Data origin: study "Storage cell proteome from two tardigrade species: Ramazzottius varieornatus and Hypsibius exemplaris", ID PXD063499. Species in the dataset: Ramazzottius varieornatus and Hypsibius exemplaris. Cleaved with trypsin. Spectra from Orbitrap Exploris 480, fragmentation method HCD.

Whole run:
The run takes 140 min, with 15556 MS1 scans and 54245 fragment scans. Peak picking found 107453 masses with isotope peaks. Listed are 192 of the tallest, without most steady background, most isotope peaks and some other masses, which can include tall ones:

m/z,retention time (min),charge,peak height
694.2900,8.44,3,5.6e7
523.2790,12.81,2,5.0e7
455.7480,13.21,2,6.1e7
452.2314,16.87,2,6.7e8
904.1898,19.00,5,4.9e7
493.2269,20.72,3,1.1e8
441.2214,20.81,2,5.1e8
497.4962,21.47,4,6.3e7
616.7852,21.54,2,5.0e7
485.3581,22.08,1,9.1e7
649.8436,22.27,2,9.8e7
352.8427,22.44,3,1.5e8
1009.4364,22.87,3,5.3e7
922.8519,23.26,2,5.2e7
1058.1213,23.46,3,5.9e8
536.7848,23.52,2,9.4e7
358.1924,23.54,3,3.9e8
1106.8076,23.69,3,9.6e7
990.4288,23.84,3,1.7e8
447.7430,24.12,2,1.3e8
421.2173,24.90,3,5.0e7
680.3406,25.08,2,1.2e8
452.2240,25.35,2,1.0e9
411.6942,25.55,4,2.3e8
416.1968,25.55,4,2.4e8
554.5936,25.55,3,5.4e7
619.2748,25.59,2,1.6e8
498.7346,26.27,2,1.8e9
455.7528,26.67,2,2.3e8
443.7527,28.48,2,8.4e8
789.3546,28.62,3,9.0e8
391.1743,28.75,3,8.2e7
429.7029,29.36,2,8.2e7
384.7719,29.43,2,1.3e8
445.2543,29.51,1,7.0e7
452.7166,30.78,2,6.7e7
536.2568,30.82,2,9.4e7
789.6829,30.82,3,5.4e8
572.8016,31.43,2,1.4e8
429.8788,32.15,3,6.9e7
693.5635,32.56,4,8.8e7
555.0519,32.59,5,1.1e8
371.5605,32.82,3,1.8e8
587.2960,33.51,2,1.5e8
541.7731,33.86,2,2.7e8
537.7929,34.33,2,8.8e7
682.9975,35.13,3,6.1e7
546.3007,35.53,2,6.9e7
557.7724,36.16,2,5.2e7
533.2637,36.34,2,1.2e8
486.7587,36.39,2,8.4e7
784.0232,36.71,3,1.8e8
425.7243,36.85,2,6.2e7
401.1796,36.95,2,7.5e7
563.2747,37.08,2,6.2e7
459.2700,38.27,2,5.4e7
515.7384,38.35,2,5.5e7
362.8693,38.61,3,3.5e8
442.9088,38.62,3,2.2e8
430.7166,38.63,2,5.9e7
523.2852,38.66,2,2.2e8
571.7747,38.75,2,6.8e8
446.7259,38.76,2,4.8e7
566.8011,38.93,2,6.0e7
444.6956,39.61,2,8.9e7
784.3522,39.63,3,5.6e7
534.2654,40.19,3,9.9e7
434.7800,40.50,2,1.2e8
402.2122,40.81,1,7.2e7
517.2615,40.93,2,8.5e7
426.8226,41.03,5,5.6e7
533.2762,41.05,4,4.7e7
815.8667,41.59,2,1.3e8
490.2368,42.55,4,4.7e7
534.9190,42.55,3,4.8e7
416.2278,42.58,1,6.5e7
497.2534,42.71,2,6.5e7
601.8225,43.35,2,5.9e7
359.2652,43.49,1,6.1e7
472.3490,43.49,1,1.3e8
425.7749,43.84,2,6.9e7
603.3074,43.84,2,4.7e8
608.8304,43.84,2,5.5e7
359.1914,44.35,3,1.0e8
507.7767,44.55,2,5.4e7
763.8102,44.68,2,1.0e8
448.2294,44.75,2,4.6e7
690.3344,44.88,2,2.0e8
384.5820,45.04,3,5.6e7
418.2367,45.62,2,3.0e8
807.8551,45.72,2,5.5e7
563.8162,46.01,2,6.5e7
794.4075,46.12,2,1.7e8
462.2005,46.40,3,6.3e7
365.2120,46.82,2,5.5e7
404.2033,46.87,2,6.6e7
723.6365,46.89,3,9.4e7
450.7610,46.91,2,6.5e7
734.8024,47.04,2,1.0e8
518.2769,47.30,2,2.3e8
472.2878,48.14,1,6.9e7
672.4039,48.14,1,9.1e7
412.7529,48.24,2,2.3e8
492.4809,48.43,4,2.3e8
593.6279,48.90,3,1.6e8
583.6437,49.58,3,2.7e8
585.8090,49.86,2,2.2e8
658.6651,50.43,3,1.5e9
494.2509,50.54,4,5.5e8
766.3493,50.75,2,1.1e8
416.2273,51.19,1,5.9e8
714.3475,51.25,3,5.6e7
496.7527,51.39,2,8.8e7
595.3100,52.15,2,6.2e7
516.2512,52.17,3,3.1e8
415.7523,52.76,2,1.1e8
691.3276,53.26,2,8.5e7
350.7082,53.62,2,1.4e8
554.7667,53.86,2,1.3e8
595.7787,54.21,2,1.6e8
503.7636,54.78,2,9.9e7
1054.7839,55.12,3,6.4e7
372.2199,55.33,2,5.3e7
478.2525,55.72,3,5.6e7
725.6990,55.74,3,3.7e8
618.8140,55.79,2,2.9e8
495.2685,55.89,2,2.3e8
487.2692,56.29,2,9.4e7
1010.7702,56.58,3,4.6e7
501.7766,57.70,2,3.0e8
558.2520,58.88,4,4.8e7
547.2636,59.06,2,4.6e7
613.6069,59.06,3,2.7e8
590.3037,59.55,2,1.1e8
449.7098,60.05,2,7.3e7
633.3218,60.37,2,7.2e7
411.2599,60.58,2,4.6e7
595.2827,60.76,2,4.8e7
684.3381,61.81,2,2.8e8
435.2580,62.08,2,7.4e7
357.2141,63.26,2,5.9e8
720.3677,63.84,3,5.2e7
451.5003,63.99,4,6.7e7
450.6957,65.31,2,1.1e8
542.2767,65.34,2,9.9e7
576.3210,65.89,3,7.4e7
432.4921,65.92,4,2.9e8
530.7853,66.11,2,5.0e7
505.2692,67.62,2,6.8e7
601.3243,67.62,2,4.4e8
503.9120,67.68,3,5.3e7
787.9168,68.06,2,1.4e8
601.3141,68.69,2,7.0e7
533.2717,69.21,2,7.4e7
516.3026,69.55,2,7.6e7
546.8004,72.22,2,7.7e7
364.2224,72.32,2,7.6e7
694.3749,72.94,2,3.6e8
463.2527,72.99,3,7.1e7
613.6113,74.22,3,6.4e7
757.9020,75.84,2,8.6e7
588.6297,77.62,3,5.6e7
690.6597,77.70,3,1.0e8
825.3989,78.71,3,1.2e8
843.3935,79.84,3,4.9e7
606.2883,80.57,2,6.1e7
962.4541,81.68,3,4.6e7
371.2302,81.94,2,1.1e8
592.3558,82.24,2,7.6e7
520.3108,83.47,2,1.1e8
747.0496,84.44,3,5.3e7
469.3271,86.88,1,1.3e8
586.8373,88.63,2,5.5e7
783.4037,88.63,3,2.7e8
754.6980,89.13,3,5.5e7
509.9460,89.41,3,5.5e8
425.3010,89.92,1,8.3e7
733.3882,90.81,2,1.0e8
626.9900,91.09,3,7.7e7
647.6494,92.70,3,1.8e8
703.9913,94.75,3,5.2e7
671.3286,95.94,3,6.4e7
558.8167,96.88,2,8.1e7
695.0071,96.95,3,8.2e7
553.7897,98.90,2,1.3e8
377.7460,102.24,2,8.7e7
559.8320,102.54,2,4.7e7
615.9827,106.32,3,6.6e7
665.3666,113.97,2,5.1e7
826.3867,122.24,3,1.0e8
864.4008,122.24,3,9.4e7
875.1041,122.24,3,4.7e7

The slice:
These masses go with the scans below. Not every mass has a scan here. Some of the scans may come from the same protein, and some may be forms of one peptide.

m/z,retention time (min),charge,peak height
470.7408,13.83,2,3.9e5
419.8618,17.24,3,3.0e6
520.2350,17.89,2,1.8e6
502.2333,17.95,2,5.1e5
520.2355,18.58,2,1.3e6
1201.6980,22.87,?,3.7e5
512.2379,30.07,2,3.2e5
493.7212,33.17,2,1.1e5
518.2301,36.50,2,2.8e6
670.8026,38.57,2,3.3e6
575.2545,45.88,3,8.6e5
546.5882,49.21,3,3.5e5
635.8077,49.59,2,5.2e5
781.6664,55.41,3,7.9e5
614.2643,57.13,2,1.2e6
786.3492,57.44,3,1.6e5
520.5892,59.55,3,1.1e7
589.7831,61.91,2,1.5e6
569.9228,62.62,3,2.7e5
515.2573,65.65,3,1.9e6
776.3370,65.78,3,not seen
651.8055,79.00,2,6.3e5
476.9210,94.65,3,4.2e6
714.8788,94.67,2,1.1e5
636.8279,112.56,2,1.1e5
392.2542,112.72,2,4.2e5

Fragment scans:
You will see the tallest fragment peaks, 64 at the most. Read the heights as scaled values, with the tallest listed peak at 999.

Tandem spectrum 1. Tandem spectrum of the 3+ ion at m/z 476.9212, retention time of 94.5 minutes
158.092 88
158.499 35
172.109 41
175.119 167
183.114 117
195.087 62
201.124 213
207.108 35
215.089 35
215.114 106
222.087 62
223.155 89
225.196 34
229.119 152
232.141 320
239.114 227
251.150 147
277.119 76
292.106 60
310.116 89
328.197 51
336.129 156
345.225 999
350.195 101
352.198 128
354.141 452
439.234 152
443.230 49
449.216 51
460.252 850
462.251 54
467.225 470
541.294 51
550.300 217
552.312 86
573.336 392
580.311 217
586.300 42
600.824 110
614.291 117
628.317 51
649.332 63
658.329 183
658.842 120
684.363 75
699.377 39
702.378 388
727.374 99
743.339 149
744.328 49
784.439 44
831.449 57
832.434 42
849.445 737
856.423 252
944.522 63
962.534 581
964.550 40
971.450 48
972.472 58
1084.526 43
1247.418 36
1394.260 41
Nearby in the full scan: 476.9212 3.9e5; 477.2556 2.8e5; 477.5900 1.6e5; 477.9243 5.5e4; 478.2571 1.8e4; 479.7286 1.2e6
Interpretation: IDTHLFELDLGR - firm
From: Uncharacterized protein (RvY_01002-1, A0A1D1UES0)
Assigned peaks:
158.09 → y1-NH3
175.12 → y1
201.12 → a2
215.11 → y2-NH3
223.16 → internal HL-CO
229.12 → b2
232.14 → y2
239.11 → internal TH
251.15 → internal HL
277.12 → internal FE
328.20 → y3-NH3
336.13 → internal DTH-H2O
345.23 → y3
352.20 → internal THL
354.14 → internal DTH
439.23 → a4
443.23 → y4-NH3
449.22 → b4-H2O
460.25 → y4
467.23 → b4
541.29 → y9-H2O(2+)
550.30 → y9(2+)
552.31 → a5
573.34 → y5
580.31 → b5
600.82 → y10(2+)
649.33 → y11-H2O(2+)
684.36 → y6-H2O
702.38 → y6
727.37 → b6
849.45 → y7
856.42 → b7
944.52 → y8-H2O
962.53 → y8
1084.53 → b9

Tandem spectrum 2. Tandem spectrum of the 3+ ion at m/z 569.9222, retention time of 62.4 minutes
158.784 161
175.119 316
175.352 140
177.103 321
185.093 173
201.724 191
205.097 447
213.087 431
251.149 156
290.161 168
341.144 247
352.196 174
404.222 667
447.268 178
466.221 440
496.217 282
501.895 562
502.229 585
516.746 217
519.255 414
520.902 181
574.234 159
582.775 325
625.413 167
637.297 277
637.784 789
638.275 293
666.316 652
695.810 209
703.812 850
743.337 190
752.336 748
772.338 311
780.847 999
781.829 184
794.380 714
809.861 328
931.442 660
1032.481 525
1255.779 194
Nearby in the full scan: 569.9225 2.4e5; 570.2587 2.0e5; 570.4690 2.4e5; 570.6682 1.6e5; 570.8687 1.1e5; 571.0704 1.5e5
Interpretation: FGPDQMTHQFDTQR - firm
From: Uncharacterized protein (RvY_01002-1, A0A1D1UES0)
Assigned peaks:
175.12 → y1
177.10 → a2
185.09 → internal PD-CO
205.10 → b2
213.09 → internal PD
341.14 → internal PDQ
404.22 → y3
466.22 → y7(2+)
501.90 → y12(3+)
502.23 → y4-NH3
516.75 → y8(2+)
519.26 → y4
520.90 → y13(3+)
637.30 → y10-H2O(2+)
637.78 → y10-NH3(2+)
666.32 → y5
703.81 → y11(2+)
743.34 → y12-H2O(2+)
752.34 → y12(2+)
772.34 → y13-NH3(2+)
780.85 → y13(2+)
794.38 → y6
931.44 → y7
1032.48 → y8

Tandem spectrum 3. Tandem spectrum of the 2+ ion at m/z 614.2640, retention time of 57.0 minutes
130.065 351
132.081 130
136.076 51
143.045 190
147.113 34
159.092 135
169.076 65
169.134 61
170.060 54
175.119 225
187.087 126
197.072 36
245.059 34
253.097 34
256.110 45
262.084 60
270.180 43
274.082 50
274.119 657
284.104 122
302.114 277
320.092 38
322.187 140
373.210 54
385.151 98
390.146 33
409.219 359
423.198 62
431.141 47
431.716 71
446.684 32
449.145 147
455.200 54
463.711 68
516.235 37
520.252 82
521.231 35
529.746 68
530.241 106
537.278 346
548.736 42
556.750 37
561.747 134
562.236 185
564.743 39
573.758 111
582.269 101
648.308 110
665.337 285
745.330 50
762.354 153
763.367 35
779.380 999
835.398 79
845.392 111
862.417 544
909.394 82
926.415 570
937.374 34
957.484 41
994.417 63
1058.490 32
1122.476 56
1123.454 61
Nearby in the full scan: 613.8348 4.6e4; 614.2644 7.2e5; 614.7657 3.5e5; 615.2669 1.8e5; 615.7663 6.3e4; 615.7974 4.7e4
Interpretation: DWM[+15.9949]NQQSFR - firm
From: Uncharacterized protein (RvY_01002-1, A0A1D1UES0)
Assigned peaks:
159.09 → immonium W
175.12 → y1
262.08 → internal M[+15.9949]N
274.12 → a2
284.10 → b2-H2O
302.11 → b2
322.19 → y2
385.15 → b3-CH4SO
390.15 → internal M[+15.9949]NQ
409.22 → y3
431.14 → b3-H2O
449.15 → b3
455.20 → y7-NH3(2+)
463.71 → y7(2+)
520.25 → y4-NH3
537.28 → y4
556.75 → y8(2+)
582.27 → precursor-CH4SO(2+)
648.31 → y5-NH3
665.34 → y5
762.35 → y6-NH3
779.38 → y6
862.42 → y7-CH4SO
909.39 → y7-NH3
926.42 → y7

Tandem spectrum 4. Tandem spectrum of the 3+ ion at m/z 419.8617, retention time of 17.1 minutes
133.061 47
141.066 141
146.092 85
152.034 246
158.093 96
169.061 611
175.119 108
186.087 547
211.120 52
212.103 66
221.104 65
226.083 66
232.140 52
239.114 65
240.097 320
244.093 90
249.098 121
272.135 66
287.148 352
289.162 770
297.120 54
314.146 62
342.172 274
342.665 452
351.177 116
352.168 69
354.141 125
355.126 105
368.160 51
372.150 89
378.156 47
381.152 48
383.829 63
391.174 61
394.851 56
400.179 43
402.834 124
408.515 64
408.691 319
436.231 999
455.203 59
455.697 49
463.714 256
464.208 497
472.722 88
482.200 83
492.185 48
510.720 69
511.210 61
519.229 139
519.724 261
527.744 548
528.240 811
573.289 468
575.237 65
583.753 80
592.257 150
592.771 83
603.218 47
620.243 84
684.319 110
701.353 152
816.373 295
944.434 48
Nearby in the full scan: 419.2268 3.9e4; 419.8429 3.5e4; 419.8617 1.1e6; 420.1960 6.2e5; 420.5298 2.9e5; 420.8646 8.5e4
Interpretation: GQQQDQHFGGR - firm
From: Uncharacterized protein (RvY_01002-1, A0A1D1UES0)
Assigned peaks:
158.09 → a2
169.06 → b2-NH3
175.12 → y1
186.09 → b2
232.14 → y2
244.09 → internal QD
272.14 → y3-NH3
287.15 → y5(2+)
289.16 → y3
297.12 → b3-NH3
314.15 → b3
342.67 → y6-NH3(2+)
351.18 → y6(2+)
372.15 → internal QQD
381.15 → internal DQH
400.18 → y7-NH3(2+)
408.69 → y7(2+)
436.23 → y4
463.71 → y8-H2O(2+)
464.21 → y8-NH3(2+)
472.72 → y8(2+)
527.74 → y9-H2O(2+)
528.24 → y9-NH3(2+)
573.29 → y5
684.32 → y6-NH3
701.35 → y6
816.37 → y7
944.43 → y8

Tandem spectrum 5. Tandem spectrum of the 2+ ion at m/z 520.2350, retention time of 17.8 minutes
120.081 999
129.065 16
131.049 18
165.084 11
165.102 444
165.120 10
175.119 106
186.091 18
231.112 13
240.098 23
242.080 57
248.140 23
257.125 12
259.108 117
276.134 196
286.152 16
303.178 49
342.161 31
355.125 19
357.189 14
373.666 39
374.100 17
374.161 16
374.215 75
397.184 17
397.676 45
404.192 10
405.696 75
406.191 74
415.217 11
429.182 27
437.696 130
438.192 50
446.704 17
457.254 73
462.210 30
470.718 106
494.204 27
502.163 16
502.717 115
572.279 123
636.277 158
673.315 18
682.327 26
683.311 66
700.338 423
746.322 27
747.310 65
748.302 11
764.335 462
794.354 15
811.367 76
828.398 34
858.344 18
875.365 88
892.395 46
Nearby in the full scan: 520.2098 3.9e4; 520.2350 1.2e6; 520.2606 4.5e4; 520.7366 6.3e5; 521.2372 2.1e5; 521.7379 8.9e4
Interpretation: FQQDM[+15.9949]AQR - firm
From: Uncharacterized protein (RvY_01002-1, A0A1D1UES0)
Assigned peaks:
120.08 → immonium F
175.12 → y1
248.14 → a2
257.13 → internal QQ
259.11 → b2-NH3
276.13 → b2
286.15 → y2-NH3
303.18 → y2
357.19 → y3-NH3
373.67 → y6-H2O(2+)
374.16 → y6-NH3(2+)
374.22 → y3
404.19 → b3
437.70 → y7-H2O(2+)
438.19 → y7-NH3(2+)
446.70 → y7(2+)
457.25 → y4-CH4SO
572.28 → y5-CH4SO
636.28 → y5
700.34 → y6-CH4SO
746.32 → y6-H2O
747.31 → y6-NH3
764.34 → y6
828.40 → y7-CH4SO
875.37 → y7-NH3
892.40 → y7

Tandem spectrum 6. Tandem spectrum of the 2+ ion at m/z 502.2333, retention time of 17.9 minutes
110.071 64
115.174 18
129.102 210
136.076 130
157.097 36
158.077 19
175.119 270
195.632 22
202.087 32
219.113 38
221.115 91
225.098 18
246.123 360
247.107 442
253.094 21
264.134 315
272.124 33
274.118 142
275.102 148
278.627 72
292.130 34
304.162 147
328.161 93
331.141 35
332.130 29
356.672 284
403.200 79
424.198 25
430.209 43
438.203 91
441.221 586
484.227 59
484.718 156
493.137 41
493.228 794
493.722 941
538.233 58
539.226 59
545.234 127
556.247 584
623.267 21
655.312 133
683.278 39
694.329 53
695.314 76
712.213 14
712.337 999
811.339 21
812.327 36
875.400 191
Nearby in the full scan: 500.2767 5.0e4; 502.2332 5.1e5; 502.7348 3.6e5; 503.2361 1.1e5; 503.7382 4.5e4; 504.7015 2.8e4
Interpretation: QYGVDHER - firm
From: Uncharacterized protein (RvY_01002-1, A0A1D1UES0)
Assigned peaks:
110.07 → immonium H
129.10 → internal GV-CO
136.08 → immonium Y
157.10 → internal GV
175.12 → y1
225.10 → internal DH-CO
253.09 → internal DH
264.13 → a2
272.12 → internal GVD
274.12 → b2-H2O
275.10 → b2-NH3
278.63 → y4(2+)
292.13 → b2
304.16 → y2
328.16 → y5(2+)
331.14 → b3-H2O
356.67 → y6(2+)
424.20 → y3-NH3
430.21 → b4-H2O
438.20 → y7(2+)
441.22 → y3
493.23 → precursor-H2O(2+)
493.72 → precursor-NH3(2+)
538.23 → y4-H2O
539.23 → y4-NH3
545.23 → b5-H2O
556.25 → y4
655.31 → y5
683.28 → b6-NH3
694.33 → y6-H2O
695.31 → y6-NH3
712.34 → y6
811.34 → b7-H2O
812.33 → b7-NH3
875.40 → y7

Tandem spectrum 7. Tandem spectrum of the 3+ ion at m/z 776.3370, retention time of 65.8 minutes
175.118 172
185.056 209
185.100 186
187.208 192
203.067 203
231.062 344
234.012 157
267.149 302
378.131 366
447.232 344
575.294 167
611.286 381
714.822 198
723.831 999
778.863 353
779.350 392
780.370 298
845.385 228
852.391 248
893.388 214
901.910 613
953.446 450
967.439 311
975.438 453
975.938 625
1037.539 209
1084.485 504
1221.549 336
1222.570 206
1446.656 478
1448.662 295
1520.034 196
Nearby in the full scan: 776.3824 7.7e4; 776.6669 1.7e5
Interpretation: DDFFNNQPQHMTNYQTGNR - firm
From: Uncharacterized protein (RvY_01002-1, A0A1D1UES0)
Assigned peaks:
175.12 → y1
203.07 → a2
231.06 → b2
378.13 → b3
447.23 → y4
575.29 → y5
714.82 → y12-H2O(2+)
723.83 → y12(2+)
778.86 → y13-H2O(2+)
779.35 → y13-NH3(2+)
852.39 → y7
893.39 → y15-NH3(2+)
901.91 → y15(2+)
953.45 → y8
975.44 → y16(2+)
975.94 → y16(2+) 13C
1084.49 → y9
1221.55 → y10
1446.66 → y12

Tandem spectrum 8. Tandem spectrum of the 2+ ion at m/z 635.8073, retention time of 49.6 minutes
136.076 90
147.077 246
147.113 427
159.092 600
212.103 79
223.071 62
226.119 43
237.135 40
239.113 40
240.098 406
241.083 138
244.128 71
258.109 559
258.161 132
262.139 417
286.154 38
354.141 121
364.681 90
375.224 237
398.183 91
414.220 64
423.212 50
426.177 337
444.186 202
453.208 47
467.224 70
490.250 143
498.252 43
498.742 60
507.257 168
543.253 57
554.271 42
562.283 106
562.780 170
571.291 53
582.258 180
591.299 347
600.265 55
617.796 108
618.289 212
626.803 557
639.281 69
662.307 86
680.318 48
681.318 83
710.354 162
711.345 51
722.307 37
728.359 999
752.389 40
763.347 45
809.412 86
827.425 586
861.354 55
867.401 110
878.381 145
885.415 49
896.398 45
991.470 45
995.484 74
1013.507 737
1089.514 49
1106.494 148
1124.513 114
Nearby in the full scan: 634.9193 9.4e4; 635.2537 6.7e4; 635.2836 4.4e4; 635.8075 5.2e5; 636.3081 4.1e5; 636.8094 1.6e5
Interpretation: EQWVHTDLDK - firm
From: Uncharacterized protein (RvY_01002-1, A0A1D1UES0)
Assigned peaks:
147.11 → y1
159.09 → immonium W
237.14 → internal VH
239.11 → internal HT
240.10 → b2-H2O
241.08 → b2-NH3
244.13 → y2-H2O
258.11 → b2
258.16 → internal WV-CO
262.14 → y2
286.15 → internal WV
354.14 → internal HTD
364.68 → y6(2+)
375.22 → y3
414.22 → y7(2+)
423.21 → internal WVH
426.18 → b3-H2O
444.19 → b3
453.21 → internal VHTD
467.22 → internal HTDL
490.25 → y4
498.25 → y8-H2O(2+)
498.74 → y8-NH3(2+)
507.26 → y8(2+)
543.25 → b4
562.28 → y9-H2O(2+)
562.78 → y9-NH3(2+)
571.29 → y9(2+)
591.30 → y5
626.80 → precursor-H2O(2+)
662.31 → b5-H2O
680.32 → b5
710.35 → y6-H2O
728.36 → y6
763.35 → b6-H2O
809.41 → y7-H2O
827.43 → y7
878.38 → b7-H2O
896.40 → b7
991.47 → b8-H2O
995.48 → y8-H2O
1013.51 → y8
1106.49 → b9-H2O
1124.51 → b9

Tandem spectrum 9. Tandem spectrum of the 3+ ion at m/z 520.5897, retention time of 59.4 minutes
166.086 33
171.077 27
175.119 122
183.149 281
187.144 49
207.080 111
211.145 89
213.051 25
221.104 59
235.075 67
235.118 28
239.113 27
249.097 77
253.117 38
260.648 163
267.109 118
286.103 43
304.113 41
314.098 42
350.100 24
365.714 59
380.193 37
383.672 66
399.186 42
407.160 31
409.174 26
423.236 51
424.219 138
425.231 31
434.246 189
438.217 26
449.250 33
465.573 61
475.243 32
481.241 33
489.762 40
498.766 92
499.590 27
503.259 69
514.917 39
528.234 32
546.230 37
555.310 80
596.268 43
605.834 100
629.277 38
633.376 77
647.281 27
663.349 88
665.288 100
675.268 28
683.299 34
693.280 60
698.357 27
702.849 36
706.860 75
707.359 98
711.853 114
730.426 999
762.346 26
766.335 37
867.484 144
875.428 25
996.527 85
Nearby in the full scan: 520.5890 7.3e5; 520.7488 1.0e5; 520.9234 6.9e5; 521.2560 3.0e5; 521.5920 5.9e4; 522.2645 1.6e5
Interpretation: M[+15.9949]SDTIEHPIPFTR - firm
From: Uncharacterized protein (RvY_01002-1, A0A1D1UES0)
Assigned peaks:
171.08 → b2-CH4SO
175.12 → y1
183.15 → internal PI-CO
207.08 → a2
211.15 → internal PI
235.08 → b2
235.12 → internal HP
239.11 → internal EH-CO
249.10 → internal EH-H2O
260.65 → y4(2+)
267.11 → internal EH
286.10 → b3-CH4SO
304.11 → internal SDT
350.10 → b3
365.71 → y6(2+)
380.19 → internal IEH
423.24 → y3
434.25 → y7(2+)
481.24 → internal TIEH
489.76 → y8-H2O(2+)
498.77 → y8(2+)
503.26 → y4-NH3
514.92 → precursor-NH3(3+)
555.31 → y9(2+)
605.83 → y10(2+)
629.28 → b6-CH4SO
633.38 → y5
663.35 → y11(2+)
675.27 → b6-H2O
693.28 → b6
706.86 → y12(2+)
707.36 → y12(2+) 13C
730.43 → y6
766.34 → b7-CH4SO
867.48 → y7
996.53 → y8

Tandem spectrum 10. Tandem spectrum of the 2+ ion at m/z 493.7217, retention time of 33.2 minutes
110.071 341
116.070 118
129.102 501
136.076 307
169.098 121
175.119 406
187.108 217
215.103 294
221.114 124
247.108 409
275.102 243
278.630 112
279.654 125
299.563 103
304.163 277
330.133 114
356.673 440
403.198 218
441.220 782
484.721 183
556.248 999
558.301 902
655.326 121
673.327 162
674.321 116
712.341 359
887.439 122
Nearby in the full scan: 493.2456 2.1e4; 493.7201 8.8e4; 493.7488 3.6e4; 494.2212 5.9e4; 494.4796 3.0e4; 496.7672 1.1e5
Against scan 6, this peptide measures about 17.02 Da lighter. Recurring here: scan 6's y1, y2, y3, y4, y4(2+), y5, y6 and y6(2+). Shifted by that mass: scan 6's b2 to 275.10.
Interpretation: [-17.0265]-QYGVDHER - firm
From: Uncharacterized protein (RvY_01002-1, A0A1D1UES0)
Assigned peaks:
110.07 → immonium H
136.08 → immonium Y
175.12 → y1
187.11 → internal VD-CO
215.10 → internal VD
247.11 → a2
275.10 → b2
278.63 → y4(2+)
304.16 → y2
356.67 → y6(2+)
441.22 → y3
484.72 → precursor-H2O(2+)
556.25 → y4
655.33 → y5
712.34 → y6

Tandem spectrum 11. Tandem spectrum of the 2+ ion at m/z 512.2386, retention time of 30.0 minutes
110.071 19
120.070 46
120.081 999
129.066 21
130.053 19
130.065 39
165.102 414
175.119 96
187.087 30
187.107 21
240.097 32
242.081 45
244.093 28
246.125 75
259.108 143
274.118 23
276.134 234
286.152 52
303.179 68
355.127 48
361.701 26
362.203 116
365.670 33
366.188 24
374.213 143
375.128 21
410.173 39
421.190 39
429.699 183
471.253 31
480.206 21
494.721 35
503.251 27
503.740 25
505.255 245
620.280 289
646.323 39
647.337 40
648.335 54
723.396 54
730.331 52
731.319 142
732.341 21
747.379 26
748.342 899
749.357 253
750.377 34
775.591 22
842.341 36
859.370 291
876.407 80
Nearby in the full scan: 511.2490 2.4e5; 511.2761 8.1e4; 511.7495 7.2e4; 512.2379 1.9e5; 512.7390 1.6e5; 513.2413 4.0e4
Compared with scan 5, the neutral mass is about 15.99 Da lighter. The peaks in common include that scan's b2, y1, y2 and y3. Shifted by that mass: that scan's y5 to 620.28, y6 to 748.34, y7 to 876.41.
Interpretation: FQQDMAQR - firm
From: Uncharacterized protein (RvY_01002-1, A0A1D1UES0)
Assigned peaks:
120.08 → immonium F
175.12 → y1
244.09 → internal QD
259.11 → b2-NH3
276.13 → b2
286.15 → y2-NH3
303.18 → y2
365.67 → y6-H2O(2+)
374.21 → y3
429.70 → y7-H2O(2+)
505.26 → y4
620.28 → y5
730.33 → y6-H2O
731.32 → y6-NH3
748.34 → y6
859.37 → y7-NH3
876.41 → y7

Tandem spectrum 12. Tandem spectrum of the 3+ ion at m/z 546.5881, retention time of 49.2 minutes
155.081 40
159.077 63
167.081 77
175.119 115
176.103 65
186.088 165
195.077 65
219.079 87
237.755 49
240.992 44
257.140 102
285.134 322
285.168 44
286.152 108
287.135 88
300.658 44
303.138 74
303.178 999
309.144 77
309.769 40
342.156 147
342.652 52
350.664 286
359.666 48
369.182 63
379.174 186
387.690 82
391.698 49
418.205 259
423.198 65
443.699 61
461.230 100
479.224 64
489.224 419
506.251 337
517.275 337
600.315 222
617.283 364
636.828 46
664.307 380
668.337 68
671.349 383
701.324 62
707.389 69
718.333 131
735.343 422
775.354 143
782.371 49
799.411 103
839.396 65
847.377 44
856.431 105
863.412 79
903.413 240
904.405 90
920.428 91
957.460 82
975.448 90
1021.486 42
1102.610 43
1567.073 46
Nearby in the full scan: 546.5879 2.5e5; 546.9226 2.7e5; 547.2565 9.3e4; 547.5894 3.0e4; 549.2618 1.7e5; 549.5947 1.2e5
Interpretation: HFGFQTGQAM[+15.9949]VDQR - firm
From: Uncharacterized protein (RvY_01002-1, A0A1D1UES0)
Assigned peaks:
159.08 → internal TG
175.12 → y1
186.09 → internal GQ
219.08 → internal AM[+15.9949]
257.14 → a2
285.13 → b2
285.17 → y2-H2O
286.15 → y2-NH3
287.14 → internal QTG
303.18 → y2
309.14 → b5(2+)
342.16 → b3
350.66 → b6-H2O(2+)
359.67 → b6(2+)
379.17 → b7-H2O(2+)
418.21 → y3
423.20 → y7-H2O(2+)
443.70 → b8-NH3(2+)
461.23 → a4
489.22 → b4
517.28 → y4
600.32 → y5-CH4SO
617.28 → b5
664.31 → y5
671.35 → y6-CH4SO
718.33 → b6
735.34 → y6
775.35 → b7
799.41 → y7-CH4SO
856.43 → y8-CH4SO
863.41 → y7
903.41 → b8
920.43 → y8
1021.49 → y9

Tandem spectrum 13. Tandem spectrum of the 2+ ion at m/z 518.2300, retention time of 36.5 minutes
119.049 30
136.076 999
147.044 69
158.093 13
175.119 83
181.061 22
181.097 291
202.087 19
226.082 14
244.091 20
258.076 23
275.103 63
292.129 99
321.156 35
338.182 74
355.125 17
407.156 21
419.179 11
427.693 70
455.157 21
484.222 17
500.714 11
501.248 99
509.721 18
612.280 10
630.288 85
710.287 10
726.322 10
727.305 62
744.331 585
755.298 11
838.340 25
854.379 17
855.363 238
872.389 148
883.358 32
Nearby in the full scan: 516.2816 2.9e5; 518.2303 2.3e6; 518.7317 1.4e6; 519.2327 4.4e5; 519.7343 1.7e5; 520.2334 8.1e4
Interpretation: YQNEYYR - firm
From: Uncharacterized protein (RvY_01002-1, A0A1D1UES0)
Assigned peaks:
136.08 → immonium Y
158.09 → y1-NH3
175.12 → y1
226.08 → internal NE-H2O
244.09 → internal NE
275.10 → b2-NH3
292.13 → b2
321.16 → y2-NH3
338.18 → y2
407.16 → internal NEY
427.69 → y6-H2O(2+)
484.22 → y3-NH3
501.25 → y3
509.72 → precursor-NH3(2+)
612.28 → y4-H2O
630.29 → y4
726.32 → y5-H2O
727.31 → y5-NH3
744.33 → y5
854.38 → y6-H2O
855.36 → y6-NH3
872.39 → y6

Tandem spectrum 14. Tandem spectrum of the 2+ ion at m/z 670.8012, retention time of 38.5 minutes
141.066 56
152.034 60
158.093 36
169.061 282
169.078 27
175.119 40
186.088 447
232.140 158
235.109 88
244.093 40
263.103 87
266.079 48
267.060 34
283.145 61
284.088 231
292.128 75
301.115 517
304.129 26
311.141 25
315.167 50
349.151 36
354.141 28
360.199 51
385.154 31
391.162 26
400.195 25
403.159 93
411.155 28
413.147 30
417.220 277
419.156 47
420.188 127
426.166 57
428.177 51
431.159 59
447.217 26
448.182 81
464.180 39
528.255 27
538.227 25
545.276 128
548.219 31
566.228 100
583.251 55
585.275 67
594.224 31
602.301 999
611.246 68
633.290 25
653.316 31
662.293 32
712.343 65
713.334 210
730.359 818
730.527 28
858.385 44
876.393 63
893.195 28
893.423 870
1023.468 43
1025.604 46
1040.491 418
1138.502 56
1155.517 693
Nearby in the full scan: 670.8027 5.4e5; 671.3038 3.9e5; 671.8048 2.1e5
Interpretation: GQDFYQGQGQGR - firm
From: Uncharacterized protein (RvY_01002-1, A0A1D1UES0)
Assigned peaks:
158.09 → a2
169.06 → b2-NH3
175.12 → y1
186.09 → b2
232.14 → y2
235.11 → internal DF-CO
244.09 → internal QD
263.10 → internal DF
283.15 → internal FY-CO
284.09 → b3-NH3
292.13 → internal YQ
301.12 → b3
311.14 → internal FY
349.15 → internal YQG
360.20 → y3
391.16 → internal QDF
400.20 → y4-NH3
417.22 → y4
420.19 → a4
426.17 → internal DFY
431.16 → b4-NH3
447.22 → y8(2+)
448.18 → b4
528.26 → y5-NH3
545.28 → y5
583.25 → a5
585.28 → y6-NH3
594.22 → b5-NH3
602.30 → y6
611.25 → b5
633.29 → y11-H2O(2+)
662.29 → precursor-NH3(2+)
713.33 → y7-NH3
730.36 → y7
876.39 → y8-NH3
893.42 → y8
1023.47 → y9-NH3
1040.49 → y9
1138.50 → y10-NH3
1155.52 → y10

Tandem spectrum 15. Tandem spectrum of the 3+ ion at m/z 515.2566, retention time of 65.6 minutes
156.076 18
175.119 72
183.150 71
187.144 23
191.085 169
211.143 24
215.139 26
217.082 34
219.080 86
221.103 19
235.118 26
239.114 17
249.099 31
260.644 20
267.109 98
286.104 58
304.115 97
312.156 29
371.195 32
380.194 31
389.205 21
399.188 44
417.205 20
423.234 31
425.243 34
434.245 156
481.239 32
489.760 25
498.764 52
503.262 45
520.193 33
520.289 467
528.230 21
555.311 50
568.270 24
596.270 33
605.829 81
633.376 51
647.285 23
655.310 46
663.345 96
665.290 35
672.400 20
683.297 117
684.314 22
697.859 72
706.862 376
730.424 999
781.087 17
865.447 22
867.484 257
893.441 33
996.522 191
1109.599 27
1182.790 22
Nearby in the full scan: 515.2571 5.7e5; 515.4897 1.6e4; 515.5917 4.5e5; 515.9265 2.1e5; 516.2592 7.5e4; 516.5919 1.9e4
Relative to scan 9, the neutral mass is about 16.00 Da lighter. Recurring here: scan 9's y7, y7(2+), y8, y8(2+), y9(2+), y10(2+), y11(2+) and y12(2+). Shifted by that mass: that scan's b2 to 219.08.
Interpretation: MSDTIEHPIPFTR - firm
From: Uncharacterized protein (RvY_01002-1, A0A1D1UES0)
Assigned peaks:
175.12 → y1
183.15 → internal PI-CO
187.14 → internal TI-CO
191.09 → a2
211.14 → internal PI
215.14 → internal TI
217.08 → internal DT
219.08 → b2
235.12 → internal HP
239.11 → internal EH-CO
249.10 → internal EH-H2O
260.64 → y4(2+)
267.11 → internal EH
286.10 → internal SDT-H2O
304.12 → internal SDT
380.19 → internal IEH
423.23 → y3
425.24 → y7-H2O(2+)
434.25 → y7(2+)
481.24 → internal TIEH
489.76 → y8-H2O(2+)
498.76 → y8(2+)
503.26 → y4-NH3
520.29 → y4
555.31 → y9(2+)
605.83 → y10(2+)
633.38 → y5
663.35 → y11(2+)
697.86 → y12-H2O(2+)
706.86 → y12(2+)
730.42 → y6
867.48 → y7
996.52 → y8
1109.60 → y9

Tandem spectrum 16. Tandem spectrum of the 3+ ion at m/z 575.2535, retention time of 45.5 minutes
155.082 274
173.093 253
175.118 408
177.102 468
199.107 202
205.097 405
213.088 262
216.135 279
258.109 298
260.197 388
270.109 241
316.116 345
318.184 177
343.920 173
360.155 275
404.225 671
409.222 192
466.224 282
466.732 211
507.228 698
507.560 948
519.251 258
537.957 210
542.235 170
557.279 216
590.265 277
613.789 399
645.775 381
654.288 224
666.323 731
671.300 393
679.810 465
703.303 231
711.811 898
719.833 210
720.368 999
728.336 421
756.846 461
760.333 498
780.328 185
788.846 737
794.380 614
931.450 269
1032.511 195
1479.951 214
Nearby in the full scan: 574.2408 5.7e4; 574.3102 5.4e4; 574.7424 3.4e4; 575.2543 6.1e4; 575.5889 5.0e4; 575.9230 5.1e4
Compared with scan 2, this peptide measures about 15.99 Da heavier. The peaks in common include scan 2's b2, y1, y3, y4, y5, y6 and y7(2+). Shifted by that mass, divided by the ion's charge: scan 2's y11(2+) to 711.81, y12(2+) to 760.33, y12(3+) to 507.23, y13(2+) to 788.85.
Interpretation: FGPDQM[+15.9949]THQFDTQR - firm
From: Uncharacterized protein (RvY_01002-1, A0A1D1UES0)
Assigned peaks:
155.08 → internal GP
175.12 → y1
177.10 → a2
205.10 → b2
213.09 → internal PD
270.11 → internal GPD
404.23 → y3
466.22 → y7(2+)
507.23 → y12(3+)
507.56 → y12(3+) 13C
519.25 → y4
590.27 → y9(2+)
645.78 → y10-NH3(2+)
654.29 → y10(2+)
666.32 → y5
679.81 → y11-CH4SO(2+)
703.30 → y11-NH3(2+)
711.81 → y11(2+)
728.34 → y12-CH4SO(2+)
756.85 → y13-CH4SO(2+)
760.33 → y12(2+)
780.33 → y13-NH3(2+)
788.85 → y13(2+)
794.38 → y6

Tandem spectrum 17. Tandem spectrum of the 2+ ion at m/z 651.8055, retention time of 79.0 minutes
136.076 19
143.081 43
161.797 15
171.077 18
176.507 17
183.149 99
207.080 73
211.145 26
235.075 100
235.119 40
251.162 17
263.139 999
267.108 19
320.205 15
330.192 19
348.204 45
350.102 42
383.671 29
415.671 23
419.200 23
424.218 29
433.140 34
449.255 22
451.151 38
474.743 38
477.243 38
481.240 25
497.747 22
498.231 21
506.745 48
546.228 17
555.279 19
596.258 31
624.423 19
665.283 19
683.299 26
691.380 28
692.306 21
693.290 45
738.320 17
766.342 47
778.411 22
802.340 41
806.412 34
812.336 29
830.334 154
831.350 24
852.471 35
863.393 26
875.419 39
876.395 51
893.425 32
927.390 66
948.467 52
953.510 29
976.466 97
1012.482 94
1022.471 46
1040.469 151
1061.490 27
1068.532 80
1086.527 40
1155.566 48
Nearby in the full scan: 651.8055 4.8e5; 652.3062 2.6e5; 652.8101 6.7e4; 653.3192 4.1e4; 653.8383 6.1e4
Interpretation: M[+15.9949]SDTIEHPIPF - firm
From: Uncharacterized protein (RvY_01002-1, A0A1D1UES0)
Assigned peaks:
171.08 → b2-CH4SO
183.15 → internal PI-CO
207.08 → a2
211.15 → internal PI
235.08 → b2
235.12 → internal HP
263.14 → y2
267.11 → internal EH
348.20 → internal HPI
350.10 → b3
415.67 → b7(2+)
433.14 → b4-H2O
451.15 → b4
477.24 → internal IEHP
481.24 → internal TIEH
546.23 → b5-H2O
802.34 → a7
830.33 → b7
852.47 → y7
863.39 → b8-CH4SO
927.39 → b8
953.51 → y8
1012.48 → a9
1022.47 → b9-H2O
1040.47 → b9
1068.53 → y9
1155.57 → y10

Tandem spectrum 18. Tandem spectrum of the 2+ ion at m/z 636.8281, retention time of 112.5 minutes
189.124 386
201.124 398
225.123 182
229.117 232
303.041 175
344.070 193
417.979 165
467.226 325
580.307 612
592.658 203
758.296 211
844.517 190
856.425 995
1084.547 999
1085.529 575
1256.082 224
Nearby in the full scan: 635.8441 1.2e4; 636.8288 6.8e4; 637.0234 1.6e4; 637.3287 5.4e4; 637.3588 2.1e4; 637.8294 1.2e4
Compared with scan 1, the neutral mass is about 156.10 Da lighter. Recurring here: that scan's b2, b4, b5, b7 and b9. Shifted by that mass: that scan's y3 to 189.12 (y2 here).
Interpretation: IDTHLFELDLG - firm
From: Uncharacterized protein (RvY_01002-1, A0A1D1UES0)
Assigned peaks:
189.12 → y2
201.12 → a2
229.12 → b2
467.23 → b4
580.31 → b5
856.43 → b7
1084.55 → b9

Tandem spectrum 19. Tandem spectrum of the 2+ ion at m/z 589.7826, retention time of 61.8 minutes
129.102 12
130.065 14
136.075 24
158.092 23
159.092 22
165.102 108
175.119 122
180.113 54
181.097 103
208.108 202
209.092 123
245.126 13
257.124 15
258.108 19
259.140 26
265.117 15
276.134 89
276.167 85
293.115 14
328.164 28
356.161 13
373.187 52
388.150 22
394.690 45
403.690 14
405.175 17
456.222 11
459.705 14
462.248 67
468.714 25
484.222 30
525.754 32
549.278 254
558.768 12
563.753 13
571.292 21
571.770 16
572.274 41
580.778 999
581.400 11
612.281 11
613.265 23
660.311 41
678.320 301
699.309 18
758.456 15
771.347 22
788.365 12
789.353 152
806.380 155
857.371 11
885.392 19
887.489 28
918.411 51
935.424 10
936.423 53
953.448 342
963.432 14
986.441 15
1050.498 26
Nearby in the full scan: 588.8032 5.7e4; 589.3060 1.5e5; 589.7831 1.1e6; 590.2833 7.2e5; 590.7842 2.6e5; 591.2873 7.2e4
Interpretation: QPFQESWTR - firm
From: Uncharacterized protein (RvY_01002-1, A0A1D1UES0)
Assigned peaks:
158.09 → y1-NH3
159.09 → immonium W
175.12 → y1
208.11 → b2-H2O
209.09 → b2-NH3
258.11 → internal QE
259.14 → y2-NH3
276.13 → internal FQ
276.17 → y2
356.16 → b3-NH3
373.19 → b3
394.69 → y6-H2O(2+)
403.69 → y6(2+)
405.18 → internal FQE
462.25 → y3
468.71 → y7-NH3(2+)
484.22 → b4-NH3
525.75 → y8(2+)
549.28 → y4
580.78 → precursor-H2O(2+)
612.28 → b5-H2O
613.27 → b5-NH3
660.31 → y5-H2O
678.32 → y5
699.31 → b6-H2O
788.37 → y6-H2O
789.35 → y6-NH3
806.38 → y6
885.39 → b7-H2O
936.42 → y7-NH3
953.45 → y7
986.44 → b8-H2O
1050.50 → y8

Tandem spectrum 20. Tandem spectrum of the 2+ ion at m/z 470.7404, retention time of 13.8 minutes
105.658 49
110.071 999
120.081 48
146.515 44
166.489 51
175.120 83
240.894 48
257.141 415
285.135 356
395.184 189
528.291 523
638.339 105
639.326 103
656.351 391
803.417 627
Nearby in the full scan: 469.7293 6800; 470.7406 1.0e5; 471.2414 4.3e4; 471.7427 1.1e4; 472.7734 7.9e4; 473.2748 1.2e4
Interpretation: HFQPQQR - good
From: Uncharacterized protein (RvY_01002-1, A0A1D1UES0)
Assigned peaks:
110.07 → immonium H
120.08 → immonium F
175.12 → y1
257.14 → a2
285.14 → b2
395.18 → b3-H2O
528.29 → y4
639.33 → y5-NH3
656.35 → y5
803.42 → y6

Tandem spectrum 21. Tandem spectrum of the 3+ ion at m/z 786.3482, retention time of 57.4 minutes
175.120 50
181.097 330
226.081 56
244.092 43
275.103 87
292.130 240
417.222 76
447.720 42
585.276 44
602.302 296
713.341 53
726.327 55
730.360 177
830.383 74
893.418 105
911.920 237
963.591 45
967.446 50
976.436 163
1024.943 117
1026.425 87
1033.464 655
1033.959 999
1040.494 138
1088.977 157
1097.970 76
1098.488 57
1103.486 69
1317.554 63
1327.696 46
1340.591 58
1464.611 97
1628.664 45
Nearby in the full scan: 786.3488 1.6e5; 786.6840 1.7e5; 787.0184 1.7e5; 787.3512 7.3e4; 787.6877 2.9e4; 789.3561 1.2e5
Against scan 14, this peptide measures about 1016.43 Da heavier. Shared peaks include scan 14's y1, y4, y6, y7, y8 and y9. Moved by the same mass: that scan's b3 to 1317.55 (b10 here), b4 to 1464.61 (b11 here).
Interpretation: YQNEYYRGQDFYQGQGQGR - firm
From: Uncharacterized protein (RvY_01002-1, A0A1D1UES0)
Assigned peaks:
175.12 → y1
226.08 → internal NE-H2O
244.09 → internal NE
275.10 → b2-NH3
292.13 → b2
417.22 → y4
585.28 → y6-NH3
602.30 → y6
713.34 → y7-NH3
730.36 → y7
830.38 → y14(2+)
893.42 → y8
911.92 → y15(2+)
967.45 → y16-H2O(2+)
976.44 → y16(2+)
1024.94 → y17-NH3(2+)
1033.46 → y17(2+)
1033.96 → y17(2+) 13C
1040.49 → y9
1088.98 → y18-NH3(2+)
1317.55 → b10
1340.59 → y12
1464.61 → b11

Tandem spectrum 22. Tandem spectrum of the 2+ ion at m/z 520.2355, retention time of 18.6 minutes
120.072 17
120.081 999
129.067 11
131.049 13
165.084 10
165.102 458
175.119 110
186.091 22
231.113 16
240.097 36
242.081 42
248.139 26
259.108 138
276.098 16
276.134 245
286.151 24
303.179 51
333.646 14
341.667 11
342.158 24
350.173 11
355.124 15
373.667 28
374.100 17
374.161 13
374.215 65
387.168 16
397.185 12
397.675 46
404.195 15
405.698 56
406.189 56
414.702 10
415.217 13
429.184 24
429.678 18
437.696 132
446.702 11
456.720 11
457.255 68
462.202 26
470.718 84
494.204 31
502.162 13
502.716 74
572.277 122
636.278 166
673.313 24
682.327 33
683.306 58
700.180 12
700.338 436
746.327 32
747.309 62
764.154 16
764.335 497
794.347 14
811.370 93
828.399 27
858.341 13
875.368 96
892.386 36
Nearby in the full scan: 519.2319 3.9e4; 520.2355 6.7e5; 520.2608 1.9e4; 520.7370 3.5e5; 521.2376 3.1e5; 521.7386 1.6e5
The same precursor as scan 5. Shared peaks include that scan's b3, y1, y2, y3, y5, y6, y7 and y7(2+).
Interpretation: FQQDM[+15.9949]AQR - firm
From: Uncharacterized protein (RvY_01002-1, A0A1D1UES0)
Assigned peaks:
120.08 → immonium F
175.12 → y1
248.14 → a2
259.11 → b2-NH3
276.13 → b2
286.15 → y2-NH3
303.18 → y2
373.67 → y6-H2O(2+)
374.16 → y6-NH3(2+)
374.22 → y3
387.17 → b3-NH3
404.20 → b3
414.70 → y7-CH4SO(2+)
437.70 → y7-H2O(2+)
446.70 → y7(2+)
457.26 → y4-CH4SO
572.28 → y5-CH4SO
636.28 → y5
700.34 → y6-CH4SO
746.33 → y6-H2O
747.31 → y6-NH3
764.34 → y6
828.40 → y7-CH4SO
875.37 → y7-NH3
892.39 → y7

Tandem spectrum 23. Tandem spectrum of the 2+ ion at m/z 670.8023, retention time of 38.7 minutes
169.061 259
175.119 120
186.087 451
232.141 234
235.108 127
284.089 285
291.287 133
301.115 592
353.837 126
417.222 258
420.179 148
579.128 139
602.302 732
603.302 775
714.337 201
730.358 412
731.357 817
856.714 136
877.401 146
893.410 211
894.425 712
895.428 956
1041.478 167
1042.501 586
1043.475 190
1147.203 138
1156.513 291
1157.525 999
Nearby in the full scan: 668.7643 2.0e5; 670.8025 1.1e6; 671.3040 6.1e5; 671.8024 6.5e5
The same precursor as scan 14 and at about the same time. The peaks in common include scan 14's b2, b3, y1, y2, y4, y6 and y7.
Interpretation: GQDFYQGQGQGR - firm
From: Uncharacterized protein (RvY_01002-1, A0A1D1UES0)
Assigned peaks:
169.06 → b2-NH3
175.12 → y1
186.09 → b2
232.14 → y2
284.09 → b3-NH3
301.12 → b3
417.22 → y4
602.30 → y6
730.36 → y7

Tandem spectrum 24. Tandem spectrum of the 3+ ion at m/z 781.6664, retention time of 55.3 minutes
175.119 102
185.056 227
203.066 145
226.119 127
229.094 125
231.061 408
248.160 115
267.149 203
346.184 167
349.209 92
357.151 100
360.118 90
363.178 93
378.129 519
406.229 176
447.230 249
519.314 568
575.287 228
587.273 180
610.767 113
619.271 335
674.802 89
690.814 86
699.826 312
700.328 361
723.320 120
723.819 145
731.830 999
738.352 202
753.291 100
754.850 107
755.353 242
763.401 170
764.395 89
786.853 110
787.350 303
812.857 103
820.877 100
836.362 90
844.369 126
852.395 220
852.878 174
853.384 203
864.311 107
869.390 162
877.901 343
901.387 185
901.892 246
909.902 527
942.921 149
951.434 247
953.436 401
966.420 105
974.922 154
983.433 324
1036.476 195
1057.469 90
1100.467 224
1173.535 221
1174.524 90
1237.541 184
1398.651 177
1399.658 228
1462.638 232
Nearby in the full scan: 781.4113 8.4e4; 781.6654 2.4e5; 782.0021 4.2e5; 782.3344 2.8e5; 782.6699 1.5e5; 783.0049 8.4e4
Against scan 7, the neutral mass is about 15.99 Da heavier. Recurring here: that scan's b2, b3, y1, y4, y5, y7 and y8. Shifted by that mass, divided by the ion's charge: scan 7's y9 to 1100.47, y10 to 1237.54, y12 to 1462.64, y12(2+) to 731.83, y15(2+) to 909.90.
Interpretation: DDFFNNQPQHM[+15.9949]TNYQTGNR - firm
From: Uncharacterized protein (RvY_01002-1, A0A1D1UES0)
Assigned peaks:
175.12 → y1
203.07 → a2
226.12 → internal QP
229.09 → internal NN
231.06 → b2
346.18 → y3
357.15 → internal NNQ
360.12 → b3-H2O
363.18 → internal PQH
378.13 → b3
447.23 → y4
575.29 → y5
587.27 → y10-CH4SO(2+)
610.77 → y10-NH3(2+)
619.27 → y10(2+)
699.83 → y12-CH4SO(2+)
700.33 → y12-CH4SO(2+) 13C
723.32 → y12-NH3(2+)
723.82 → y12-NH3(2+) 13C
731.83 → y12(2+)
738.35 → y6
753.29 → b6
786.85 → y13-H2O(2+)
787.35 → y13-NH3(2+)
820.88 → y14-CH4SO(2+)
844.37 → y14-NH3(2+)
852.40 → y7
852.88 → y14(2+)
853.38 → y14(2+) 13C
864.31 → b7-NH3
877.90 → y15-CH4SO(2+)
901.39 → y15-NH3(2+)
901.89 → y15-NH3(2+) 13C
909.90 → y15(2+)
951.43 → y16-CH4SO(2+)
953.44 → y8
974.92 → y16-NH3(2+)
983.43 → y16(2+)
1036.48 → y9-CH4SO
1100.47 → y9
1173.54 → y10-CH4SO
1237.54 → y10
1398.65 → y12-CH4SO
1399.66 → y12-CH4SO 13C
1462.64 → y12

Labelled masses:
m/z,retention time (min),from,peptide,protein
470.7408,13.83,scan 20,HFQPQQR,Uncharacterized protein (A0A1D1UES0)
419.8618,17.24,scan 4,GQQQDQHFGGR,Uncharacterized protein (A0A1D1UES0)
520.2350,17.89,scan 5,FQQDM[+15.9949]AQR,Uncharacterized protein (A0A1D1UES0)
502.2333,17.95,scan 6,QYGVDHER,Uncharacterized protein (A0A1D1UES0)
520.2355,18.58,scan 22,FQQDM[+15.9949]AQR,Uncharacterized protein (A0A1D1UES0)
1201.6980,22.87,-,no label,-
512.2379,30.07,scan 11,FQQDMAQR,Uncharacterized protein (A0A1D1UES0)
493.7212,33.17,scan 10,[-17.0265]-QYGVDHER,Uncharacterized protein (A0A1D1UES0)
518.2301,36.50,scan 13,YQNEYYR,Uncharacterized protein (A0A1D1UES0)
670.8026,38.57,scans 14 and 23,GQDFYQGQGQGR,Uncharacterized protein (A0A1D1UES0)
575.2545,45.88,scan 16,FGPDQM[+15.9949]THQFDTQR,Uncharacterized protein (A0A1D1UES0)
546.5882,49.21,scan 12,HFGFQTGQAM[+15.9949]VDQR,Uncharacterized protein (A0A1D1UES0)
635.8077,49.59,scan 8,EQWVHTDLDK,Uncharacterized protein (A0A1D1UES0)
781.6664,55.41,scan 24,DDFFNNQPQHM[+15.9949]TNYQTGNR,Uncharacterized protein (A0A1D1UES0)
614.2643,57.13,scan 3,DWM[+15.9949]NQQSFR,Uncharacterized protein (A0A1D1UES0)
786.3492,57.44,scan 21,YQNEYYRGQDFYQGQGQGR,Uncharacterized protein (A0A1D1UES0)
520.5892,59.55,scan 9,M[+15.9949]SDTIEHPIPFTR,Uncharacterized protein (A0A1D1UES0)
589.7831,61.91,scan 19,QPFQESWTR,Uncharacterized protein (A0A1D1UES0)
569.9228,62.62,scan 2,FGPDQMTHQFDTQR,Uncharacterized protein (A0A1D1UES0)
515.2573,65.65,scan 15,MSDTIEHPIPFTR,Uncharacterized protein (A0A1D1UES0)
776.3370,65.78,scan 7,DDFFNNQPQHMTNYQTGNR,Uncharacterized protein (A0A1D1UES0)
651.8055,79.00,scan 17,M[+15.9949]SDTIEHPIPF,Uncharacterized protein (A0A1D1UES0)
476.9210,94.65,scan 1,IDTHLFELDLGR,Uncharacterized protein (A0A1D1UES0)
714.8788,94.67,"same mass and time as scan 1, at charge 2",IDTHLFELDLGR,Uncharacterized protein (A0A1D1UES0)
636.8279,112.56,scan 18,IDTHLFELDLG,Uncharacterized protein (A0A1D1UES0)
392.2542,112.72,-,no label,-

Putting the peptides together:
- Scans 1, 2, 3, 4, 5, 6, 7, 8, 9, 10, 11, 12, 13, 14, 15, 16, 17, 18, 19, 20, 21, 22, 23 and 24: 17 peptides of Uncharacterized protein (RvY_01002-1, A0A1D1UES0). These scans cover residues 645-652, 657-670, 676-704, 755-764, 805-823, 846-879, 897-904, 932-943 and 960-978 of its 1037 residues.